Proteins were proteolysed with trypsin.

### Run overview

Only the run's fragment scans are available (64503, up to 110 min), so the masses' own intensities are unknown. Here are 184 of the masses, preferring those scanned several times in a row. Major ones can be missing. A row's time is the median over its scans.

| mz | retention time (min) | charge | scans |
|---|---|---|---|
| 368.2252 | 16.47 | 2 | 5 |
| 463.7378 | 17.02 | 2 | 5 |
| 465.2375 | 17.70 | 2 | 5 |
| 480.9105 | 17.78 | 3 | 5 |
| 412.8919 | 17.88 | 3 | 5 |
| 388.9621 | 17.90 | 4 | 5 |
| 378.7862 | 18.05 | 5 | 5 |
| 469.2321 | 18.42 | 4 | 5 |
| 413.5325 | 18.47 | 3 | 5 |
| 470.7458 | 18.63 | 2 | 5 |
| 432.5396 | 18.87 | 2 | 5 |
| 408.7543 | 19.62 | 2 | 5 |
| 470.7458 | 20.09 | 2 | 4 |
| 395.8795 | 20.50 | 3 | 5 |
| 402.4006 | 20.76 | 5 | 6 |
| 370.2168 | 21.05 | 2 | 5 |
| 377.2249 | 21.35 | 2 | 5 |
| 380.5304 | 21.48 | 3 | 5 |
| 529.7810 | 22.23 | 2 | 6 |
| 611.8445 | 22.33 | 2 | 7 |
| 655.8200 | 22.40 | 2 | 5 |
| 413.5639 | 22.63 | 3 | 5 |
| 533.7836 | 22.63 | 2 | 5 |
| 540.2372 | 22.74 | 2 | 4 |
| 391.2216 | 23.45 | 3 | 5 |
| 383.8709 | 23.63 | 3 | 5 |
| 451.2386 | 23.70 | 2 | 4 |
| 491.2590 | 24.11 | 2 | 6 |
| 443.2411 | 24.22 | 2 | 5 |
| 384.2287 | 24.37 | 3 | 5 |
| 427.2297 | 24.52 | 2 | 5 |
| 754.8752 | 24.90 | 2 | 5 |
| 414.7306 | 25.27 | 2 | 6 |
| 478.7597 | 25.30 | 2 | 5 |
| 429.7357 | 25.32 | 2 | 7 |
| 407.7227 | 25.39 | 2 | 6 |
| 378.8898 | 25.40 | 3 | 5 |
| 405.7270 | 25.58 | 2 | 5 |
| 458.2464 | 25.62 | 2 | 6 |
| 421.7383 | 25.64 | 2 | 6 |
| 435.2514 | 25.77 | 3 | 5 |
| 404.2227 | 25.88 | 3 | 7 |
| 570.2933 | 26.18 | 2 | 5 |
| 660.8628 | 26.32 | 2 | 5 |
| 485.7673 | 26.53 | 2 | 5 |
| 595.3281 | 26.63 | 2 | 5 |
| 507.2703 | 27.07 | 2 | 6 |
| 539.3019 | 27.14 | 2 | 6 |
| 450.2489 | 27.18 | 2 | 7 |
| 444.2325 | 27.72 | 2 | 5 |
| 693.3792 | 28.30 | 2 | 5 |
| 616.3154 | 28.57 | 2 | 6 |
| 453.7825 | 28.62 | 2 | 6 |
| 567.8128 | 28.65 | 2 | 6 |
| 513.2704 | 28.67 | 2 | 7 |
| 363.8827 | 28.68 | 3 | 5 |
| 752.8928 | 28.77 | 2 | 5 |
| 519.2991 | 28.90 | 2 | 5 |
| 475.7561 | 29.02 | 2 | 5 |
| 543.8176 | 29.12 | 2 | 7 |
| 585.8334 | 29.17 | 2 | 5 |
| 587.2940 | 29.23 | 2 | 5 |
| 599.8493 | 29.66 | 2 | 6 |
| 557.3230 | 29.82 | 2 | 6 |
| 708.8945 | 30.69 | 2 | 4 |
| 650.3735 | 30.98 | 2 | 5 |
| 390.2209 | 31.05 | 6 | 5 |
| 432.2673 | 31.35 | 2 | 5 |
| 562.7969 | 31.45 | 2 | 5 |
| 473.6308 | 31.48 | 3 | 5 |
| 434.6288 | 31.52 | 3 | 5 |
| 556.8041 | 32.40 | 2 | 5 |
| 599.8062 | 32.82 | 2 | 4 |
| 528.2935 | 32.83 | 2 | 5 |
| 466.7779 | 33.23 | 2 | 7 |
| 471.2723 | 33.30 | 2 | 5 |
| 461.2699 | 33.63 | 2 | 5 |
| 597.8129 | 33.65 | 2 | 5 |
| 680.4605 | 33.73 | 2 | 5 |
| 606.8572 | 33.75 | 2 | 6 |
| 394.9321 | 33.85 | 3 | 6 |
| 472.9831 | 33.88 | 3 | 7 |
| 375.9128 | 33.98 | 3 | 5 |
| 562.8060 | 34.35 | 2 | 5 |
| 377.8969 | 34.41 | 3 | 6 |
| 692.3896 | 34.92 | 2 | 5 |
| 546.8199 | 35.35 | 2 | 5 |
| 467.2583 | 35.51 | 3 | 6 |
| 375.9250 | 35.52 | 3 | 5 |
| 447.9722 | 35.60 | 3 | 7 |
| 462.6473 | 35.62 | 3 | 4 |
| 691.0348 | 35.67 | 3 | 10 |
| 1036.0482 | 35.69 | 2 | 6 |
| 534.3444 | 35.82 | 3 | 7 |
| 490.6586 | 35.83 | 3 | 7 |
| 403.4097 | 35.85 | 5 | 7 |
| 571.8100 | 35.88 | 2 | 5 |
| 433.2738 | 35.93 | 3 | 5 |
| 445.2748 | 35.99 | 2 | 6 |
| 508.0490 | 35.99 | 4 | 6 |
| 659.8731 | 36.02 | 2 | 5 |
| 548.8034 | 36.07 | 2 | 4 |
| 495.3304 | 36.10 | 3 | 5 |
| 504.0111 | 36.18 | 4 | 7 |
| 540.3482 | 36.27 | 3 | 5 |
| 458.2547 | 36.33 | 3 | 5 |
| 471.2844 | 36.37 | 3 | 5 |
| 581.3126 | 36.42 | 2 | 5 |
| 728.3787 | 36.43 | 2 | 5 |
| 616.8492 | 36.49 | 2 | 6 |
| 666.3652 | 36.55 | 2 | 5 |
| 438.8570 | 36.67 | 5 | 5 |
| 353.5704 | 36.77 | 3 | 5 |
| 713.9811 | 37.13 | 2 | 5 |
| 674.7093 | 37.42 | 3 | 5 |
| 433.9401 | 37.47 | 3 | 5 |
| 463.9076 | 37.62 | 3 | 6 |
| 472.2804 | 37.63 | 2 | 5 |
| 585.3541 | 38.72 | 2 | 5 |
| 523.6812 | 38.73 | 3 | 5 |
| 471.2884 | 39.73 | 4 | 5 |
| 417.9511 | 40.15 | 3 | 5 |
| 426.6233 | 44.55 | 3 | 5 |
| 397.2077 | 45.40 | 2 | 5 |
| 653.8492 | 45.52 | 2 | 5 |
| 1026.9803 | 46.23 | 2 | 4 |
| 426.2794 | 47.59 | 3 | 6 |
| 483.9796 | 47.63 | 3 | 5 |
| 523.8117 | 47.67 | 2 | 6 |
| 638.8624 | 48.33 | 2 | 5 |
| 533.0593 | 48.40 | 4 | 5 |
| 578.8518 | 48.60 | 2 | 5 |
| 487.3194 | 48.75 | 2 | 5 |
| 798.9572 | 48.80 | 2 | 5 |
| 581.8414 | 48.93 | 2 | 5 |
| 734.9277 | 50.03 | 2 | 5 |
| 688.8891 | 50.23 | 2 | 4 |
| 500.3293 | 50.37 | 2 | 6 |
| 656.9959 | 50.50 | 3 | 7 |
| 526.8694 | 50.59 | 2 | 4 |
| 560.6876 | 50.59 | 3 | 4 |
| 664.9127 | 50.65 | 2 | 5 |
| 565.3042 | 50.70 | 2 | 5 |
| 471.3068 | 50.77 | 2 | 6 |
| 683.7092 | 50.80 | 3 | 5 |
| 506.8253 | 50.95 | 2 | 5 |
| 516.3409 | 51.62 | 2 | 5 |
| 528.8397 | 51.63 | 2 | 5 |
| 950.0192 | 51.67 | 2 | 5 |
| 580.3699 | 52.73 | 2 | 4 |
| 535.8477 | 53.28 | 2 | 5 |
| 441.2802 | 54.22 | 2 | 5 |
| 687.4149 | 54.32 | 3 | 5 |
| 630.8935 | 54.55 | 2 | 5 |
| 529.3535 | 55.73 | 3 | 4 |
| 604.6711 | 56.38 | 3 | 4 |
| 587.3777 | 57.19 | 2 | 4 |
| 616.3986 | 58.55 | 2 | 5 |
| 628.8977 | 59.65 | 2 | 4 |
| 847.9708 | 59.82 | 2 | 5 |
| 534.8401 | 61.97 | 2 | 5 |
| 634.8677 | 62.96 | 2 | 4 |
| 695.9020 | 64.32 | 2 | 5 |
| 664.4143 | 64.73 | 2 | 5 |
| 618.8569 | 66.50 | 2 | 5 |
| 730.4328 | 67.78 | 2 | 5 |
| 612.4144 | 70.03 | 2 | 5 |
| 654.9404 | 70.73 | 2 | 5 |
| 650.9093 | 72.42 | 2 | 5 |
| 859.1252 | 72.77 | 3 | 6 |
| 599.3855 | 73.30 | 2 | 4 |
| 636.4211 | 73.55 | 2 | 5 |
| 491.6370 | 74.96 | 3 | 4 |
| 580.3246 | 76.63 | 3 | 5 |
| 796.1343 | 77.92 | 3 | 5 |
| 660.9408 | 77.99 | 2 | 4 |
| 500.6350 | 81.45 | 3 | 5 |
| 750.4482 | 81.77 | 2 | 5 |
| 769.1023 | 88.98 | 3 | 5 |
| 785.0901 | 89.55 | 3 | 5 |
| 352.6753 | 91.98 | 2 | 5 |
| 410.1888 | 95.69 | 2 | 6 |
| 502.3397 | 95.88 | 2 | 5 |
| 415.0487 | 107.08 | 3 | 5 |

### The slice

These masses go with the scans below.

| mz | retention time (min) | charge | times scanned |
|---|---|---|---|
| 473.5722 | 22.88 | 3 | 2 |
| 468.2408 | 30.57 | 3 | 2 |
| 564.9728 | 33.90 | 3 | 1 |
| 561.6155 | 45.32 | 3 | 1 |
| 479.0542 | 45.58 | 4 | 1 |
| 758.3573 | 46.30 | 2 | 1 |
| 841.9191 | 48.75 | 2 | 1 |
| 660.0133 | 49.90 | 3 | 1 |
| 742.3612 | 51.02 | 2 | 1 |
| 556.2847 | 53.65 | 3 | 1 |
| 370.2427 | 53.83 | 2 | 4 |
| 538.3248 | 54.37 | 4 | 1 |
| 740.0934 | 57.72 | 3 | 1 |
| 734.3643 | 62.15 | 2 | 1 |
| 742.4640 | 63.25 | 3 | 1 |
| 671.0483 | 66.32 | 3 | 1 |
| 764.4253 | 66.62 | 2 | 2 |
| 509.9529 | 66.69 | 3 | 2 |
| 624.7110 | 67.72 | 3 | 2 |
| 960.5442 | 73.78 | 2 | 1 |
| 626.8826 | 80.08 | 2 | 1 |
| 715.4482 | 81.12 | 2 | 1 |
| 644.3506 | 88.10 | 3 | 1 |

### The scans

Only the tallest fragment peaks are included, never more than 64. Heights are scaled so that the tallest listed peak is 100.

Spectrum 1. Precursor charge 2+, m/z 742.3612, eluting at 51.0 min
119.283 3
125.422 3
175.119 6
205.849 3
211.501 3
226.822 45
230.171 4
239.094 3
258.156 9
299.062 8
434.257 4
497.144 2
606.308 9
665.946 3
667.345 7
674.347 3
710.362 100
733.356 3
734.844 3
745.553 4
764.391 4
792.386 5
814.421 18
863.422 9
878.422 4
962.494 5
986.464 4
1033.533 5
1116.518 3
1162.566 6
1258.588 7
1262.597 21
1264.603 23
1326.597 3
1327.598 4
Assigned peaks: 175.119 -> y1 +R | 878.422 -> y7 | 434.257 -> b1 +(+304.21)-E | 606.308 -> b3 +GD | 792.386 -> b4 +W | 863.422 -> b5 +A | 962.494 -> b6 +V | 1033.533 -> b7 +A | 1162.566 -> b8 +E | 258.156 -> y2-CH4SO | 814.421 -> y7-CH4SO | 986.464 -> y9-CH4SO | 764.391 -> a4 | 710.362 -> precursor-CH4SO^2+ | 733.356 -> precursor-H2O^2+
First choice: (+304.21)-EGDWAVAEM(+15.99)R
Match probability: 0.99

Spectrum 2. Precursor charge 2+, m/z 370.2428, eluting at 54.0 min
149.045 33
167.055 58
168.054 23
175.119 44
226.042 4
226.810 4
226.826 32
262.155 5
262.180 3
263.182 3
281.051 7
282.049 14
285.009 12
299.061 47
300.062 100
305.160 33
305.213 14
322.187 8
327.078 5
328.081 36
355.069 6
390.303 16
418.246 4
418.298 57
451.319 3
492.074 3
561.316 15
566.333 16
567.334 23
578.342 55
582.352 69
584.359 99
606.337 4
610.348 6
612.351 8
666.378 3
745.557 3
Assigned peaks: none
First choice: no peptide assigned

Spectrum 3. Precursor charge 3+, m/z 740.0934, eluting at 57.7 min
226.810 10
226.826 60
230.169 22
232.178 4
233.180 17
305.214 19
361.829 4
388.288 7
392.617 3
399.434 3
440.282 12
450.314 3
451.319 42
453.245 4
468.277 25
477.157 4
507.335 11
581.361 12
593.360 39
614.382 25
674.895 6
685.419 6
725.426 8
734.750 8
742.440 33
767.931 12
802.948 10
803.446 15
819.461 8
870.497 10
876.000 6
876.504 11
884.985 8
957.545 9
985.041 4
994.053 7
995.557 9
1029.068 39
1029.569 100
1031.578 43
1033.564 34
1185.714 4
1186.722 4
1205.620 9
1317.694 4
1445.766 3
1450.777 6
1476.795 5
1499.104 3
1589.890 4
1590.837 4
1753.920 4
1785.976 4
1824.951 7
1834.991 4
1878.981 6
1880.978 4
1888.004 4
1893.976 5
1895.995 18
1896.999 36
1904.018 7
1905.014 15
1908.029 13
Assigned peaks: 451.319 -> y1 +K(+304.21) | 614.382 -> y2 +Y | 685.419 -> y3 +A | 742.440 -> y4 +G | 870.497 -> y5 +Q | 1033.564 -> y6 +Y | 1205.620 -> y8 +GD | 819.461 -> y9^2+ +K(+304.21) | 876.000 -> y10^2+ +L | 468.277 -> b1 +(+304.21)-Y | 581.361 -> b2 +L | 507.335 -> b3^2+ +K(+304.21) | 1185.714 -> b5 +GD | 593.360 -> b5^2+ | 674.895 -> b6^2+ +Y | 802.948 -> b9^2+ +QGA | 440.282 -> a1 | 305.214 -> intact tag | 803.446 -> b9^2+ isotope | 876.504 -> y10^2+ isotope | 1186.722 -> b5 isotope
First choice: (+304.21)-YLK(+304.21)GDYQGAYK(+304.21)
Match probability: 0.99

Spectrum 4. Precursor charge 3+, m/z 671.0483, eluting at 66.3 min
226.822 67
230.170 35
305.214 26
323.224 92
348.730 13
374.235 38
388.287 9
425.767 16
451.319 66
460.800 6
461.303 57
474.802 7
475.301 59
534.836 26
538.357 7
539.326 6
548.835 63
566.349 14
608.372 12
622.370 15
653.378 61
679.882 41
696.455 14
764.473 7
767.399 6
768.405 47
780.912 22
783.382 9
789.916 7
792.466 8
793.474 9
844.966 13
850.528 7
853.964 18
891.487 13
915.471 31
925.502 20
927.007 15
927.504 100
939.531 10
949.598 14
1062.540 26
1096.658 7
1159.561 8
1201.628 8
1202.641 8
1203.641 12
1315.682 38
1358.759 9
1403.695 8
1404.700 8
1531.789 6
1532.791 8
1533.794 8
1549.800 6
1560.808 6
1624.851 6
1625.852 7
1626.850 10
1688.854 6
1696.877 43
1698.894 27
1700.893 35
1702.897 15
Assigned peaks: none
First choice: not identified

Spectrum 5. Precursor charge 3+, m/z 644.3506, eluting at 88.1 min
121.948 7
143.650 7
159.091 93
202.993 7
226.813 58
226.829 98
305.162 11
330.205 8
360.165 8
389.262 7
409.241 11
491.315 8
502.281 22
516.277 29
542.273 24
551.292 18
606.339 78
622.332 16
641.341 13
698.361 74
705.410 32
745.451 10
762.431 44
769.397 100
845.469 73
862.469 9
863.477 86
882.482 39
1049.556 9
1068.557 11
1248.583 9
Assigned peaks: 542.273 -> y4 | 641.341 -> y5 +V | 698.361 -> y6 +G | 769.397 -> y7 +A | 882.482 -> y8 +I | 1068.557 -> y9 +W | 491.315 -> b2 +(+304.21)-SV | 606.339 -> b3 +D | 705.410 -> b4 +V | 762.431 -> b5 +G | 863.477 -> b6 +T | 1049.556 -> b7 +W | 305.162 -> y2-NH3 | 845.469 -> b6-H2O | 159.091 -> imm W
First choice: (+304.21)-SVDVGTWIAGVGYRF
Match probability: 0.99

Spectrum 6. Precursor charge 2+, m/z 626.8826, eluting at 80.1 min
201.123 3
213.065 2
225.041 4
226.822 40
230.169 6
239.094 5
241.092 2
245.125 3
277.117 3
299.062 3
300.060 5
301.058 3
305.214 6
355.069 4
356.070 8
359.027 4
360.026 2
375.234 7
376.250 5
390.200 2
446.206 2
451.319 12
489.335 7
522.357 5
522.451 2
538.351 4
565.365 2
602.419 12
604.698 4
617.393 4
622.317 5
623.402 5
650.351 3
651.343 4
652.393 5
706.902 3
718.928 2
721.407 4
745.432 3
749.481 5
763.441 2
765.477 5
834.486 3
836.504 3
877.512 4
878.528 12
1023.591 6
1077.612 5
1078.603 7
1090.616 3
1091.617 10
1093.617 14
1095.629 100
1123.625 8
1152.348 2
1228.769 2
Assigned peaks: 375.234 -> y3 +ISR | 651.343 -> y5 +FE | 877.512 -> y7 +LI | 376.250 -> b1 +(+304.21)-A | 489.335 -> b2 +L | 602.419 -> b3 +I | 749.481 -> b4 +F | 878.528 -> b5 +E | 245.125 -> y2-NH3 | 305.214 -> intact tag
First choice: (+304.21)-ALIFEISR
Match probability: 0.98

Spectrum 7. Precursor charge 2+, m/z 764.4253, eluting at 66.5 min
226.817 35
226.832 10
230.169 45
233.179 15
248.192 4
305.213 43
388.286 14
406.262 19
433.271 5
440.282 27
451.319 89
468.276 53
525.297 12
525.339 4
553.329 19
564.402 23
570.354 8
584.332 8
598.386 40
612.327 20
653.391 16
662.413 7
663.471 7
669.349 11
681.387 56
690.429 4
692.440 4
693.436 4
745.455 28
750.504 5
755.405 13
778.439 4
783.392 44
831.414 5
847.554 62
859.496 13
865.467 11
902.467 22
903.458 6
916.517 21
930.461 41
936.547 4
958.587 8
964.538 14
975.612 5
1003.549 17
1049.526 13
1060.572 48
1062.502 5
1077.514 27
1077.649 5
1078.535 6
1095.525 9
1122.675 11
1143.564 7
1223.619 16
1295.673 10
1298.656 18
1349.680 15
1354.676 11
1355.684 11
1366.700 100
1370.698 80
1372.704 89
Assigned peaks: 451.319 -> y1 +K(+304.21) | 598.386 -> y2 +F | 745.455 -> y3 +F | 859.496 -> y4 +N | 916.517 -> y5 +G | 1003.549 -> y6 +S | 1060.572 -> y7 +G | 468.276 -> b1 +(+304.21)-Y | 525.297 -> b2 +G | 612.327 -> b3 +S | 669.349 -> b4 +G | 783.392 -> b5 +N | 930.461 -> b6 +F | 440.282 -> a1 | 584.332 -> a3 | 902.467 -> a6 | 305.213 -> intact tag
First choice: (+304.21)-YGSGNFFK(+304.21)
Match probability: 0.99
Another precursor seems to contribute: (+304.21)-TFQPSVLK(+304.21) (2+, m/z 764.47): 553.329 -> b2 | 564.402 -> y2 | 663.471 -> y3 | 681.387 -> b3 | 750.504 -> y4 | 778.439 -> b4 | 847.554 -> y5 | 865.467 -> b5 | 964.538 -> b6 | 975.612 -> y6 | 1122.675 -> y7

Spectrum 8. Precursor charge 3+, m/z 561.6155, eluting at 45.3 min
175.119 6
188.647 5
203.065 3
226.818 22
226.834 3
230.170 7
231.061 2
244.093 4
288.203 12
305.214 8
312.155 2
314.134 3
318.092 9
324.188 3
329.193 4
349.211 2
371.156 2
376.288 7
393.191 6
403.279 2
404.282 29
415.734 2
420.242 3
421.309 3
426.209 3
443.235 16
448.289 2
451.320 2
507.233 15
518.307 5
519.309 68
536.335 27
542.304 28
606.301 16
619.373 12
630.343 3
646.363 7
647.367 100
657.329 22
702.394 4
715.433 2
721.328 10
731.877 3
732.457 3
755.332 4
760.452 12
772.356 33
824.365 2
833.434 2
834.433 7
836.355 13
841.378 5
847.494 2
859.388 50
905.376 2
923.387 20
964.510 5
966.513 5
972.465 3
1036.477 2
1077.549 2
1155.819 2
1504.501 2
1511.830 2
Assigned peaks: 175.119 -> y1 +R | 393.191 -> y3 +AM(+15.99) | 507.233 -> y4 +N | 606.301 -> y5 +V | 721.328 -> y6 +D | 836.355 -> y7 +N(+0.98) | 923.387 -> y8 +S | 1036.477 -> y9 +L | 404.282 -> b1 +(+304.21)-V | 519.309 -> b2 +D | 647.367 -> b3 +Q | 760.452 -> b4 +L | 329.193 -> y3-CH4SO | 443.235 -> y4-CH4SO | 542.304 -> y5-CH4SO | 657.329 -> y6-CH4SO | 772.356 -> y7-CH4SO | 859.388 -> y8-CH4SO | 905.376 -> y8-H2O | 630.343 -> b3-NH3 | 376.288 -> a1 | 619.373 -> a3 | 732.457 -> a4 | 203.065 -> int(SN(+0.98)) | 231.061 -> int(N(+0.98)D) | 244.093 -> int(DQ) | 318.092 -> int(SN(+0.98)D) | 305.214 -> intact tag
First choice: (+304.21)-VDQLSN(+0.98)DVNAM(+15.99)R
Match probability: 0.99

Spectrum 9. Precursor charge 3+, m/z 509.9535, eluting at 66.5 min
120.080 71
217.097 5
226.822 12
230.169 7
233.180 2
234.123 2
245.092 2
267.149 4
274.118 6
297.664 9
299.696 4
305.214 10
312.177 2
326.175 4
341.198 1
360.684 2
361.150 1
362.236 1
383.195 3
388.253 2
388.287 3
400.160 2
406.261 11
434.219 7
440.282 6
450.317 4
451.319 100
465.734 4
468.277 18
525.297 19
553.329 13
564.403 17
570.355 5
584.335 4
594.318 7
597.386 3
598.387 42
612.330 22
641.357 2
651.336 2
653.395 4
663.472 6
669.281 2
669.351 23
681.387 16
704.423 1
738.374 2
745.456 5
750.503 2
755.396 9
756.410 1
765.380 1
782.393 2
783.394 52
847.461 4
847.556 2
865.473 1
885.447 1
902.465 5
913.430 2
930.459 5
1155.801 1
The same neutral mass as scan 7, at another charge and at about the same time. Recurring here: that scan's b2, b3, b4, b5, b6, y1, y2 and y3.
Assigned peaks: 451.319 -> y1 +K(+304.21) | 598.387 -> y2 +F | 299.696 -> y2^2+ | 745.456 -> y3 +F | 468.277 -> b1 +(+304.21)-Y | 525.297 -> b2 +G | 612.330 -> b3 +S | 669.351 -> b4 +G | 783.394 -> b5 +N | 930.459 -> b6 +F | 594.318 -> b3-H2O | 651.336 -> b4-H2O | 765.380 -> b5-H2O | 913.430 -> b6-NH3 | 440.282 -> a1 | 584.335 -> a3 | 641.357 -> a4 | 755.396 -> a5 | 902.465 -> a6 | 120.080 -> imm F | 305.214 -> intact tag
First choice: (+304.21)-YGSGNFFK(+304.21)
Match probability: 0.99
Another precursor seems to contribute: (+304.21)-TFQPSVLK(+304.21) (3+, m/z 509.98): 553.329 -> b2 | 564.403 -> y2 | 663.472 -> y3 | 681.387 -> b3 | 750.503 -> y4 | 847.556 -> y5 | 865.473 -> b5

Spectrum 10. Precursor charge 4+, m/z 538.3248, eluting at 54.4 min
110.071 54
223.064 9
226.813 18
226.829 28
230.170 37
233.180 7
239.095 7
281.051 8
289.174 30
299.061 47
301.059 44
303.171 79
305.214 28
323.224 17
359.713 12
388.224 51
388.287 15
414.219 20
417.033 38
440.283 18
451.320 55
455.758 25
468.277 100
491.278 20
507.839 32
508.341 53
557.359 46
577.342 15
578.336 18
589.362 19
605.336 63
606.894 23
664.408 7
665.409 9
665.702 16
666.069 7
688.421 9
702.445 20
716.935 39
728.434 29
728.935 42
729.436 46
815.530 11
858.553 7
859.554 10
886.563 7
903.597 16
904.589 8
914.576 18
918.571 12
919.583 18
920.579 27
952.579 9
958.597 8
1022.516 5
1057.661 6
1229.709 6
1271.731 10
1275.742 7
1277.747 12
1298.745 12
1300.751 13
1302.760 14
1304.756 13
Assigned peaks: 451.320 -> y1 +K(+304.21) | 557.359 -> y4^2+ +TEK(+304.21) | 606.894 -> y5^2+ +V | 688.421 -> y6^2+ +Y | 716.935 -> y7^2+ +G | 468.277 -> b1 +(+304.21)-Y | 605.336 -> b2 +H | 303.171 -> b2^2+ | 359.713 -> b3^2+ +L | 388.224 -> b4^2+ +G | 440.283 -> a1 | 577.342 -> a2 | 110.071 -> imm H | 305.214 -> intact tag
First choice: (+304.21)-YHLGYVTEK(+304.21)K(+304.21)
Match probability: 0.99

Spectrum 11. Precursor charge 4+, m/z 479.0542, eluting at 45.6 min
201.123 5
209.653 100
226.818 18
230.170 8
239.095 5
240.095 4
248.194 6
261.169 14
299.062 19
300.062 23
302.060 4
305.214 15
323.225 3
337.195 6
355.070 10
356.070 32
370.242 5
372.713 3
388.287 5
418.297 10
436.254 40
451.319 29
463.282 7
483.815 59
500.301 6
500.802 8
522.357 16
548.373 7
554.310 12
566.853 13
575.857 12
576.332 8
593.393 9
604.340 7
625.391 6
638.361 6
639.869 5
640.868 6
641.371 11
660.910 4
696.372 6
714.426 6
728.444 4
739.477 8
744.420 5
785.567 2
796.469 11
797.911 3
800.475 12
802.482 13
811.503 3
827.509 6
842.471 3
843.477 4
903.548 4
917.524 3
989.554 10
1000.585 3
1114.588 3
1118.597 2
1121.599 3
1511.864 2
Assigned peaks: 451.319 -> y1 +K(+304.21) | 522.357 -> y2 +A | 593.393 -> y3 +A | 463.282 -> b2 +(+304.21)-SA | 483.815 -> b4^2+ +AK(+304.21) | 575.857 -> b6^2+ +PS | 625.391 -> b7^2+ +V | 660.910 -> b8^2+ +A | 566.853 -> b6-H2O^2+ | 305.214 -> intact tag
First choice: (+304.21)-SAAK(+304.21)PSVAAAK(+304.21)
Match probability: 0.99

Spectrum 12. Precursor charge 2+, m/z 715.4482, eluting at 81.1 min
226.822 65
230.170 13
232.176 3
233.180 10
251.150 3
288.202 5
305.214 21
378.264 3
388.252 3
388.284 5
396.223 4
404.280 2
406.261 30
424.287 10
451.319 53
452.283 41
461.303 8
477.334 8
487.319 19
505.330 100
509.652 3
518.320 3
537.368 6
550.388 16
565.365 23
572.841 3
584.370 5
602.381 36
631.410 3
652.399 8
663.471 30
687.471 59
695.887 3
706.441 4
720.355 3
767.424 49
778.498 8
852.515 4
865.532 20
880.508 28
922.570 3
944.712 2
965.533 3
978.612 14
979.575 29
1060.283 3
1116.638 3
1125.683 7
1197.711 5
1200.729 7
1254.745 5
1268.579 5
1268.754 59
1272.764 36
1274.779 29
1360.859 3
Assigned peaks: 451.319 -> y1 +K(+304.21) | 550.388 -> y2 +V | 663.471 -> y3 +L | 778.498 -> y4 +D | 865.532 -> y5 +S | 978.612 -> y6 +I | 452.283 -> b1 +(+304.21)-F | 565.365 -> b2 +I | 652.399 -> b3 +S | 767.424 -> b4 +D | 880.508 -> b5 +L | 979.575 -> b6 +V | 424.287 -> a1 | 537.368 -> a2 | 852.515 -> a5 | 706.441 -> precursor-H2O^2+ | 305.214 -> intact tag
First choice: (+304.21)-FISDLVK(+304.21)
Match probability: 0.99

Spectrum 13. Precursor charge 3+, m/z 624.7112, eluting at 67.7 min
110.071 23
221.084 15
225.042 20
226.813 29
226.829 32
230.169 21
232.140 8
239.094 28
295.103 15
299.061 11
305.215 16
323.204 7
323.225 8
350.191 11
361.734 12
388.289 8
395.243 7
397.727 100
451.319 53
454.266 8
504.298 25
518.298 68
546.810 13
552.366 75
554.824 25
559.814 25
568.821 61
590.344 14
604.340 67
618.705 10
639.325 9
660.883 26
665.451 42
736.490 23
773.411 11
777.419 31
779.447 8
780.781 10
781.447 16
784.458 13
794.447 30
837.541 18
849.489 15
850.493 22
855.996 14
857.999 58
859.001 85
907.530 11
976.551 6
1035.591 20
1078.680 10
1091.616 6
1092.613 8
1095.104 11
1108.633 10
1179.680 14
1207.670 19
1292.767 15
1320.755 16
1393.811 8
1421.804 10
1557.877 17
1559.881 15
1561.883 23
Assigned peaks: 451.319 -> y1 +K(+304.21) | 552.366 -> y2 +T | 665.451 -> y3 +L | 736.490 -> y4 +A | 837.541 -> y5 +T | 1078.680 -> y7 +LQ | 794.447 -> b4 | 397.727 -> b4^2+ | 907.530 -> b5 +L | 454.266 -> b5^2+ | 1035.591 -> b6 +Q | 518.298 -> b6^2+ | 568.821 -> b7^2+ +T | 1207.670 -> b8 +A | 604.340 -> b8^2+ | 1320.755 -> b9 +L | 660.883 -> b9^2+ | 1421.804 -> b10 +T | 777.419 -> b4-NH3 | 559.814 -> b7-H2O^2+ | 1179.680 -> a8 | 1292.767 -> a9 | 1393.811 -> a10 | 618.705 -> precursor-H2O^3+ | 305.215 -> intact tag
First choice: (+304.21)-RFADLQTALTK(+304.21)
Match probability: 0.99

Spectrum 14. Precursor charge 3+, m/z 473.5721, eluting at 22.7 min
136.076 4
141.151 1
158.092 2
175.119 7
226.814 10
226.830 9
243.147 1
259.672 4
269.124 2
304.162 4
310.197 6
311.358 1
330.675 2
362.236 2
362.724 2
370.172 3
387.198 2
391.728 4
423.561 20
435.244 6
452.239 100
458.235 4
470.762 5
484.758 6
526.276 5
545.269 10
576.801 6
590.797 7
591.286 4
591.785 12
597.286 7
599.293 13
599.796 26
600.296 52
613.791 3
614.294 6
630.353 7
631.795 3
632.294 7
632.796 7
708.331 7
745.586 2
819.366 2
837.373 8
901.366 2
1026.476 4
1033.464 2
Assigned peaks: 175.119 -> y1 +R | 304.162 -> y2 +E | 901.366 -> y7 | 362.236 -> b1 +(+304.21)-G | 259.672 -> b2^2+ +R | 484.758 -> b6^2+ | 158.092 -> y1-NH3 | 387.198 -> y3-CH4SO | 458.235 -> y4-CH4SO | 545.269 -> y5-CH4SO | 708.331 -> y6-CH4SO | 837.373 -> y7-CH4SO | 630.353 -> b3-NH3 | 613.791 -> b8-H2O^2+ | 614.294 -> b8-NH3^2+ | 452.239 -> precursor-CH4SO^3+ | 136.076 -> imm Y
First choice: (+304.21)-GREYSAM(+15.99)ER
Match probability: 0.90

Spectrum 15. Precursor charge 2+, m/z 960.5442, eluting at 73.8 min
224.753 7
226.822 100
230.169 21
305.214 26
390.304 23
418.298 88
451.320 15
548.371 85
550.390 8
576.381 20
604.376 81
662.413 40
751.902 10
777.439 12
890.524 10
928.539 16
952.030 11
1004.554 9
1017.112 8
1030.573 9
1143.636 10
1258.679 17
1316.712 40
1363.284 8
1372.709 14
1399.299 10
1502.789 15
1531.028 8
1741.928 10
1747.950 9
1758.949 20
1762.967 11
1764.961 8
Assigned peaks: 451.320 -> y1 +K(+304.21) | 548.371 -> y2 +P | 662.413 -> y3 +N | 777.439 -> y4 +D | 890.524 -> y5 +L | 1004.554 -> y6 +N | 1316.712 -> y9 +PTN | 1502.789 -> y10 +W | 751.902 -> y10^2+ | 418.298 -> b1 +(+304.21)-L | 604.376 -> b2 +W | 1030.573 -> b6 | 1143.636 -> b7 +L | 1258.679 -> b8 +D | 1372.709 -> b9 +N | 390.304 -> a1 | 576.381 -> a2 | 952.030 -> precursor-NH3^2+ | 305.214 -> intact tag
First choice: (+304.21)-LWPTNNLDNPK(+304.21)
Match probability: 0.99

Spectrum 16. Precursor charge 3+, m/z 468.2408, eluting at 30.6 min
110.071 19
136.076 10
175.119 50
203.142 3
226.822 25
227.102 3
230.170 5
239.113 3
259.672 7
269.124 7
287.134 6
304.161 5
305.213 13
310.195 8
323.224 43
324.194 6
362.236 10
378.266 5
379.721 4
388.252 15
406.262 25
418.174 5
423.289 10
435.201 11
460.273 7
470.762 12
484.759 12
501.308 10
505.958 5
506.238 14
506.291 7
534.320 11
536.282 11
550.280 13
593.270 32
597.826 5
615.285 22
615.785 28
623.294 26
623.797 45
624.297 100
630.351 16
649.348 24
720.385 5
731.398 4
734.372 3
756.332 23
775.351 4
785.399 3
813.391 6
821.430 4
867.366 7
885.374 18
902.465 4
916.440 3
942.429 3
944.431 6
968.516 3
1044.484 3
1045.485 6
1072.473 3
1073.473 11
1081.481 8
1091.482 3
Relative to scan 14, this peptide measures about 15.99 Da lighter. Shared peaks include that scan's b1, b2^2+, b6^2+, y1 and y2. Shifted by that mass: scan 14's y7 to 885.374.
Assigned peaks: 175.119 -> y1 +R | 304.161 -> y2 +E | 435.201 -> y3 +M | 506.238 -> y4 +A | 593.270 -> y5 +S | 756.332 -> y6 +Y | 885.374 -> y7 +E | 362.236 -> b1 +(+304.21)-G | 259.672 -> b2^2+ +R | 324.194 -> b3^2+ +E | 968.516 -> b6 +YSA | 484.759 -> b6^2+ | 550.280 -> b7^2+ +M | 287.134 -> y2-NH3 | 418.174 -> y3-NH3 | 867.366 -> y7-H2O | 501.308 -> b2-NH3 | 630.351 -> b3-NH3 | 136.076 -> imm Y | 305.213 -> intact tag
First choice: (+304.21)-GREYSAMER
Match probability: 0.99

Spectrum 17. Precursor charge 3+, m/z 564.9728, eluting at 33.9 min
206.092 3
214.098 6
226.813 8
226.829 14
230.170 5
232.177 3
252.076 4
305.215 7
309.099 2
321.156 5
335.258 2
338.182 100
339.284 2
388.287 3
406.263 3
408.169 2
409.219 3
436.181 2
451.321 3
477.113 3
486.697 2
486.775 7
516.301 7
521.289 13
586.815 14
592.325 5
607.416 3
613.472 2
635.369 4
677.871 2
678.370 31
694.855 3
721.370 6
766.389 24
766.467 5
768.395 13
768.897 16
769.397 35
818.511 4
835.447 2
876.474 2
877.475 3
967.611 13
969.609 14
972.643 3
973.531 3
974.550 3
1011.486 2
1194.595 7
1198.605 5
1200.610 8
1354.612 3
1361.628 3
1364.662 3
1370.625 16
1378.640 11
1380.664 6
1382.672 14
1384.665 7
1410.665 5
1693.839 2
Assigned peaks: 338.182 -> y2 +YR | 486.775 -> y5^2+ +SK(+304.21)D | 586.815 -> y7^2+ +AE | 406.263 -> b1 +(+304.21)-T | 521.289 -> b2 +D | 592.325 -> b3 +A | 721.370 -> b4 +E | 678.370 -> b7^2+ +SK(+304.21)D | 321.156 -> y2-NH3 | 436.181 -> y3-NH3 | 635.369 -> int(SK(+304.21)D) | 305.215 -> intact tag
First choice: (+304.21)-TDAESK(+304.21)DYR
Match probability: 0.75

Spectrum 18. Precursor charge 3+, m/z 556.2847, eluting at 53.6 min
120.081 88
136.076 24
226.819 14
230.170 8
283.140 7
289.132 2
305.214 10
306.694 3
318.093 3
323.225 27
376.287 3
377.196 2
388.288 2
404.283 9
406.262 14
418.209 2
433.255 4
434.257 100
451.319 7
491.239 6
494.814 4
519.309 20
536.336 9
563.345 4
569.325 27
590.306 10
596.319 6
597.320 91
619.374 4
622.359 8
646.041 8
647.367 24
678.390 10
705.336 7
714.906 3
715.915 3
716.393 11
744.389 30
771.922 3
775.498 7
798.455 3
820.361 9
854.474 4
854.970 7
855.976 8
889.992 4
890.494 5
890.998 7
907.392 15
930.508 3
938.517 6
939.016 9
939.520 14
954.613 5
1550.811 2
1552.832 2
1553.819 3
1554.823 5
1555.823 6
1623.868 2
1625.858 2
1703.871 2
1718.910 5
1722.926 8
Compared with scan 8, the neutral mass is about 15.99 Da lighter. Shared peaks include that scan's b1, b2 and b3. Moved by the same mass: scan 8's y3 to 377.196, y4 to 491.239, y5 to 590.306, y6 to 705.336, y7 to 820.361.
Assigned peaks: 377.196 -> y3 +AMR | 491.239 -> y4 +N | 590.306 -> y5 +V | 705.336 -> y6 +D | 820.361 -> y7 +N(+0.98) | 907.392 -> y8 +S | 404.283 -> b1 +(+304.21)-V | 519.309 -> b2 +D | 647.367 -> b3 +Q | 289.132 -> y2-NH3 | 376.287 -> a1 | 619.374 -> a3 | 305.214 -> intact tag
First choice: (+304.21)-VDQLSN(+0.98)DVNAMR
Match probability: 0.90

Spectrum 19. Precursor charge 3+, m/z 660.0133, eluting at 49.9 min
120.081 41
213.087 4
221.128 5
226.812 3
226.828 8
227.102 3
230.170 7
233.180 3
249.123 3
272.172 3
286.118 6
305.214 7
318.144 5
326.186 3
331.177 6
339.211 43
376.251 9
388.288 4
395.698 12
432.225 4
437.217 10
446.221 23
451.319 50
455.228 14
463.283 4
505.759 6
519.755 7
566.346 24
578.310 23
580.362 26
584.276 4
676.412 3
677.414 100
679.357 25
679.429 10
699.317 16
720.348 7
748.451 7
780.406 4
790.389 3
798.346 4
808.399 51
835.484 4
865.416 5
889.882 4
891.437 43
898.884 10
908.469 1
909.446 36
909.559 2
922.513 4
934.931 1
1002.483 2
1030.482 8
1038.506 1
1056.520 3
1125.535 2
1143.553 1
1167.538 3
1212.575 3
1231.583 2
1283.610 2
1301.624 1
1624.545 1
Assigned peaks: 451.319 -> y1 +K(+304.21) | 580.362 -> y2 +E | 677.414 -> y3 +P | 339.211 -> y3^2+ | 748.451 -> y4 +A | 835.484 -> y5 +S | 922.513 -> y6 +S | 376.251 -> b1 +(+304.21)-A | 463.283 -> b2 +S | 578.310 -> b3 +D | 679.357 -> b4 +T | 808.399 -> b5 +E | 909.446 -> b6 +T | 1056.520 -> b7 +F | 1143.553 -> b8 +S | 1301.624 -> b10 +SA | 790.389 -> b5-H2O | 891.437 -> b6-H2O | 1038.506 -> b7-H2O | 1125.535 -> b8-H2O | 1212.575 -> b9-H2O | 1283.610 -> b10-H2O | 780.406 -> a5 | 221.128 -> int(TF-CO) | 227.102 -> int(PE) | 249.123 -> int(TF) | 120.081 -> imm F | 305.214 -> intact tag
First choice: (+304.21)-ASDTETFSSAPEK(+304.21)
Match probability: 0.99

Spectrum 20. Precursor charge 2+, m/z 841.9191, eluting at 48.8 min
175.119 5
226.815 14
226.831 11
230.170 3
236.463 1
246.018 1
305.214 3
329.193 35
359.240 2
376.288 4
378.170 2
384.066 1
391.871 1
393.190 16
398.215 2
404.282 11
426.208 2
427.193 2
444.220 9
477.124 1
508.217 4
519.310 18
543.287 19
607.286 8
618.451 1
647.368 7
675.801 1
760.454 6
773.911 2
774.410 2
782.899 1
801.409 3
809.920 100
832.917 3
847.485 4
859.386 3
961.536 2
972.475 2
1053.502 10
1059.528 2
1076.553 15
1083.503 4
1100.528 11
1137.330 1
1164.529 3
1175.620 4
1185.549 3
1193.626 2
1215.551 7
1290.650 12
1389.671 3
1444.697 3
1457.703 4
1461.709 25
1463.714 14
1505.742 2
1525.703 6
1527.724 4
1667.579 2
Same neutral mass as scan 8, in a different charge state, but 3 min later. A modification may sit on another residue here, which would move the fragments between the two sites. The peaks in common include that scan's b1, b2, b3, b4, y1 and y3.
Assigned peaks: 175.119 -> y1 +R | 393.190 -> y3 +AM(+15.99) | 508.217 -> y4 +N(+0.98) | 607.286 -> y5 +V | 1164.529 -> y10 | 404.282 -> b1 +(+304.21)-V | 519.310 -> b2 +D | 647.368 -> b3 +Q | 760.454 -> b4 +L | 847.485 -> b5 +S | 1076.553 -> b7 +ND | 1175.620 -> b8 +V | 1290.650 -> b9 +N(+0.98) | 329.193 -> y3-CH4SO | 444.220 -> y4-CH4SO | 543.287 -> y5-CH4SO | 859.386 -> y8-CH4SO | 972.475 -> y9-CH4SO | 1100.528 -> y10-CH4SO | 1215.551 -> y11-CH4SO | 1059.528 -> b7-NH3 | 376.288 -> a1 | 809.920 -> precursor-CH4SO^2+ | 832.917 -> precursor-H2O^2+ | 305.214 -> intact tag
First choice: (+304.21)-VDQLSNDVN(+0.98)AM(+15.99)R
Match probability: 0.99

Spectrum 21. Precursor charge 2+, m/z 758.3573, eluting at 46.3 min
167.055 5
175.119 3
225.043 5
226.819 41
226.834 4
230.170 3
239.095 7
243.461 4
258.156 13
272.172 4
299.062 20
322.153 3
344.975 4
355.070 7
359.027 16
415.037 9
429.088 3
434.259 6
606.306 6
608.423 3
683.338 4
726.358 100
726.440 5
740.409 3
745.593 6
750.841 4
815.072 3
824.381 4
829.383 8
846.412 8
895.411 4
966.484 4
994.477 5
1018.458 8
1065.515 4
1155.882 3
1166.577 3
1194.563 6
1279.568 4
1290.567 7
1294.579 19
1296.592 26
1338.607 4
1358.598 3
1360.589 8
Assigned peaks: 175.119 -> y1 +R | 322.153 -> y2 +M(+15.99) | 434.259 -> b1 +(+304.21)-E | 606.306 -> b3 +GD | 824.381 -> b4 +W(+31.99) | 895.411 -> b5 +A | 994.477 -> b6 +V | 1065.515 -> b7 +A | 1194.563 -> b8 +E | 258.156 -> y2-CH4SO | 846.412 -> y7-CH4SO | 1018.458 -> y9-CH4SO | 966.484 -> a6 | 726.358 -> precursor-CH4SO^2+
First choice: (+304.21)-EGDW(+31.99)AVAEM(+15.99)R
Match probability: 0.40

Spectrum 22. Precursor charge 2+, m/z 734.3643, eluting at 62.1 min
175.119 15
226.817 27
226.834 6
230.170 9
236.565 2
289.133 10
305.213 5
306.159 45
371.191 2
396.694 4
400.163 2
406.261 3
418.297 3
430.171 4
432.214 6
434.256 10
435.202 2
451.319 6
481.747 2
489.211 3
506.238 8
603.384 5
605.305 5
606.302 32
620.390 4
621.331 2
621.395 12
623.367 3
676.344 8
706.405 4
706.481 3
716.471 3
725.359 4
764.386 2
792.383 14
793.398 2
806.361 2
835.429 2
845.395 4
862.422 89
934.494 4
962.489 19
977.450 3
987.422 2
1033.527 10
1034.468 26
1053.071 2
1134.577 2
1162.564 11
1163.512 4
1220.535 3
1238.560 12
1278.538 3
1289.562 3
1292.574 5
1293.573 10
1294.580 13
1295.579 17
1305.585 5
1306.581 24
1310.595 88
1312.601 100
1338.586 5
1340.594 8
Compared with scan 1, the neutral mass is about 15.99 Da lighter. The peaks in common include scan 1's b1, b3, b4, b6, b7, b8 and y1. Shifted by that mass: that scan's y7 to 862.422.
Assigned peaks: 175.119 -> y1 +R | 306.159 -> y2 +M | 435.202 -> y3 +E | 506.238 -> y4 +A | 605.305 -> y5 +V | 676.344 -> y6 +A | 862.422 -> y7 +W | 977.450 -> y8 +D | 1034.468 -> y9 +G | 434.256 -> b1 +(+304.21)-E | 606.302 -> b3 +GD | 792.383 -> b4 +W | 962.489 -> b6 +AV | 1033.527 -> b7 +A | 1162.564 -> b8 +E | 289.133 -> y2-NH3 | 489.211 -> y4-NH3 | 406.261 -> a1 | 764.386 -> a4 | 934.494 -> a6 | 1134.577 -> a8 | 725.359 -> precursor-H2O^2+ | 371.191 -> int(AVAE) | 430.171 -> int(GDWA) | 305.213 -> intact tag
First choice: (+304.21)-EGDWAVAEMR
Match probability: 0.99

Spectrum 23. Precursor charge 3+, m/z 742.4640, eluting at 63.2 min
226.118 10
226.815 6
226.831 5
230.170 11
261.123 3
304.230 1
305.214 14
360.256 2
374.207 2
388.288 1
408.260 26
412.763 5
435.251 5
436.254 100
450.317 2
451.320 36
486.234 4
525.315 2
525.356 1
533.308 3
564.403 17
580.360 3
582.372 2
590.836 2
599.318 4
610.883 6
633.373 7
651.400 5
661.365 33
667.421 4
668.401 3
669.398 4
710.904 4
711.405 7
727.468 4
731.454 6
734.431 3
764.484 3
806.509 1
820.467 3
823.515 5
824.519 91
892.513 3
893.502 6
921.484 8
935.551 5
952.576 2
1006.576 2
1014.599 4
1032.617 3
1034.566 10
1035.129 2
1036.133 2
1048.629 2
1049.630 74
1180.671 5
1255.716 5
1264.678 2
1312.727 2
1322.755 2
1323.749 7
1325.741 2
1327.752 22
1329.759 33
Assigned peaks: 451.320 -> y1 +K(+304.21) | 580.360 -> y2 +E | 651.400 -> y3 +A | 764.484 -> y4 +I | 525.356 -> b5^2+ | 582.372 -> b6^2+ +N | 610.883 -> b7^2+ +G | 667.421 -> b8^2+ +I | 731.454 -> b9^2+ +Q | 823.515 -> b11^2+ +IA | 305.214 -> intact tag
First choice: (+304.21)-K(+304.21)GAALNGIQIAEK(+304.21)
Match probability: 0.90
Another precursor seems to contribute: (+304.21)-MPQPYIK(+304.21) (2+, m/z 742.94): 533.308 -> b2 | 564.403 -> y2 | 661.365 -> b3 | 727.468 -> y3 | 824.519 -> y4 | 921.484 -> b5 | 952.576 -> y5 | 1034.566 -> b6 | 1049.630 -> y6

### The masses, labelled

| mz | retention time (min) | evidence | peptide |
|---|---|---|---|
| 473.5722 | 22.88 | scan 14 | (+304.21)-GREYSAM(+15.99)ER |
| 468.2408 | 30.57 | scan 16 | (+304.21)-GREYSAMER |
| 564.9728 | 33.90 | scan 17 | (+304.21)-TDAESK(+304.21)DYR (uncertain) |
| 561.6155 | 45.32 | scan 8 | (+304.21)-VDQLSN(+0.98)DVNAM(+15.99)R |
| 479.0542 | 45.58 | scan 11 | (+304.21)-SAAK(+304.21)PSVAAAK(+304.21) |
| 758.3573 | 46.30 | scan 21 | (+304.21)-EGDW(+31.99)AVAEM(+15.99)R (only a guess) |
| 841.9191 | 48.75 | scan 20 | (+304.21)-VDQLSNDVN(+0.98)AM(+15.99)R |
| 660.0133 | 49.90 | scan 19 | (+304.21)-ASDTETFSSAPEK(+304.21) |
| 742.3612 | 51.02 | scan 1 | (+304.21)-EGDWAVAEM(+15.99)R |
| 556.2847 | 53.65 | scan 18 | (+304.21)-VDQLSN(+0.98)DVNAMR |
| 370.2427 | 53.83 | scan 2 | not assigned |
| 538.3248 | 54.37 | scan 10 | (+304.21)-YHLGYVTEK(+304.21)K(+304.21) |
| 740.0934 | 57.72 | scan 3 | (+304.21)-YLK(+304.21)GDYQGAYK(+304.21) |
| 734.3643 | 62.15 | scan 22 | (+304.21)-EGDWAVAEMR |
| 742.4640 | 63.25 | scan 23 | (+304.21)-K(+304.21)GAALNGIQIAEK(+304.21) |
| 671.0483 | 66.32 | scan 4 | not assigned |
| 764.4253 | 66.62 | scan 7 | (+304.21)-YGSGNFFK(+304.21) |
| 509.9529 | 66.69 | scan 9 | (+304.21)-YGSGNFFK(+304.21) |
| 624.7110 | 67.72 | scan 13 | (+304.21)-RFADLQTALTK(+304.21) |
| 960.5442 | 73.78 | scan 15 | (+304.21)-LWPTNNLDNPK(+304.21) |
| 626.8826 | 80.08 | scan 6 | (+304.21)-ALIFEISR |
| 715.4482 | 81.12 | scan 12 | (+304.21)-FISDLVK(+304.21) |
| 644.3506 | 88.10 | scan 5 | (+304.21)-SVDVGTWIAGVGYRF |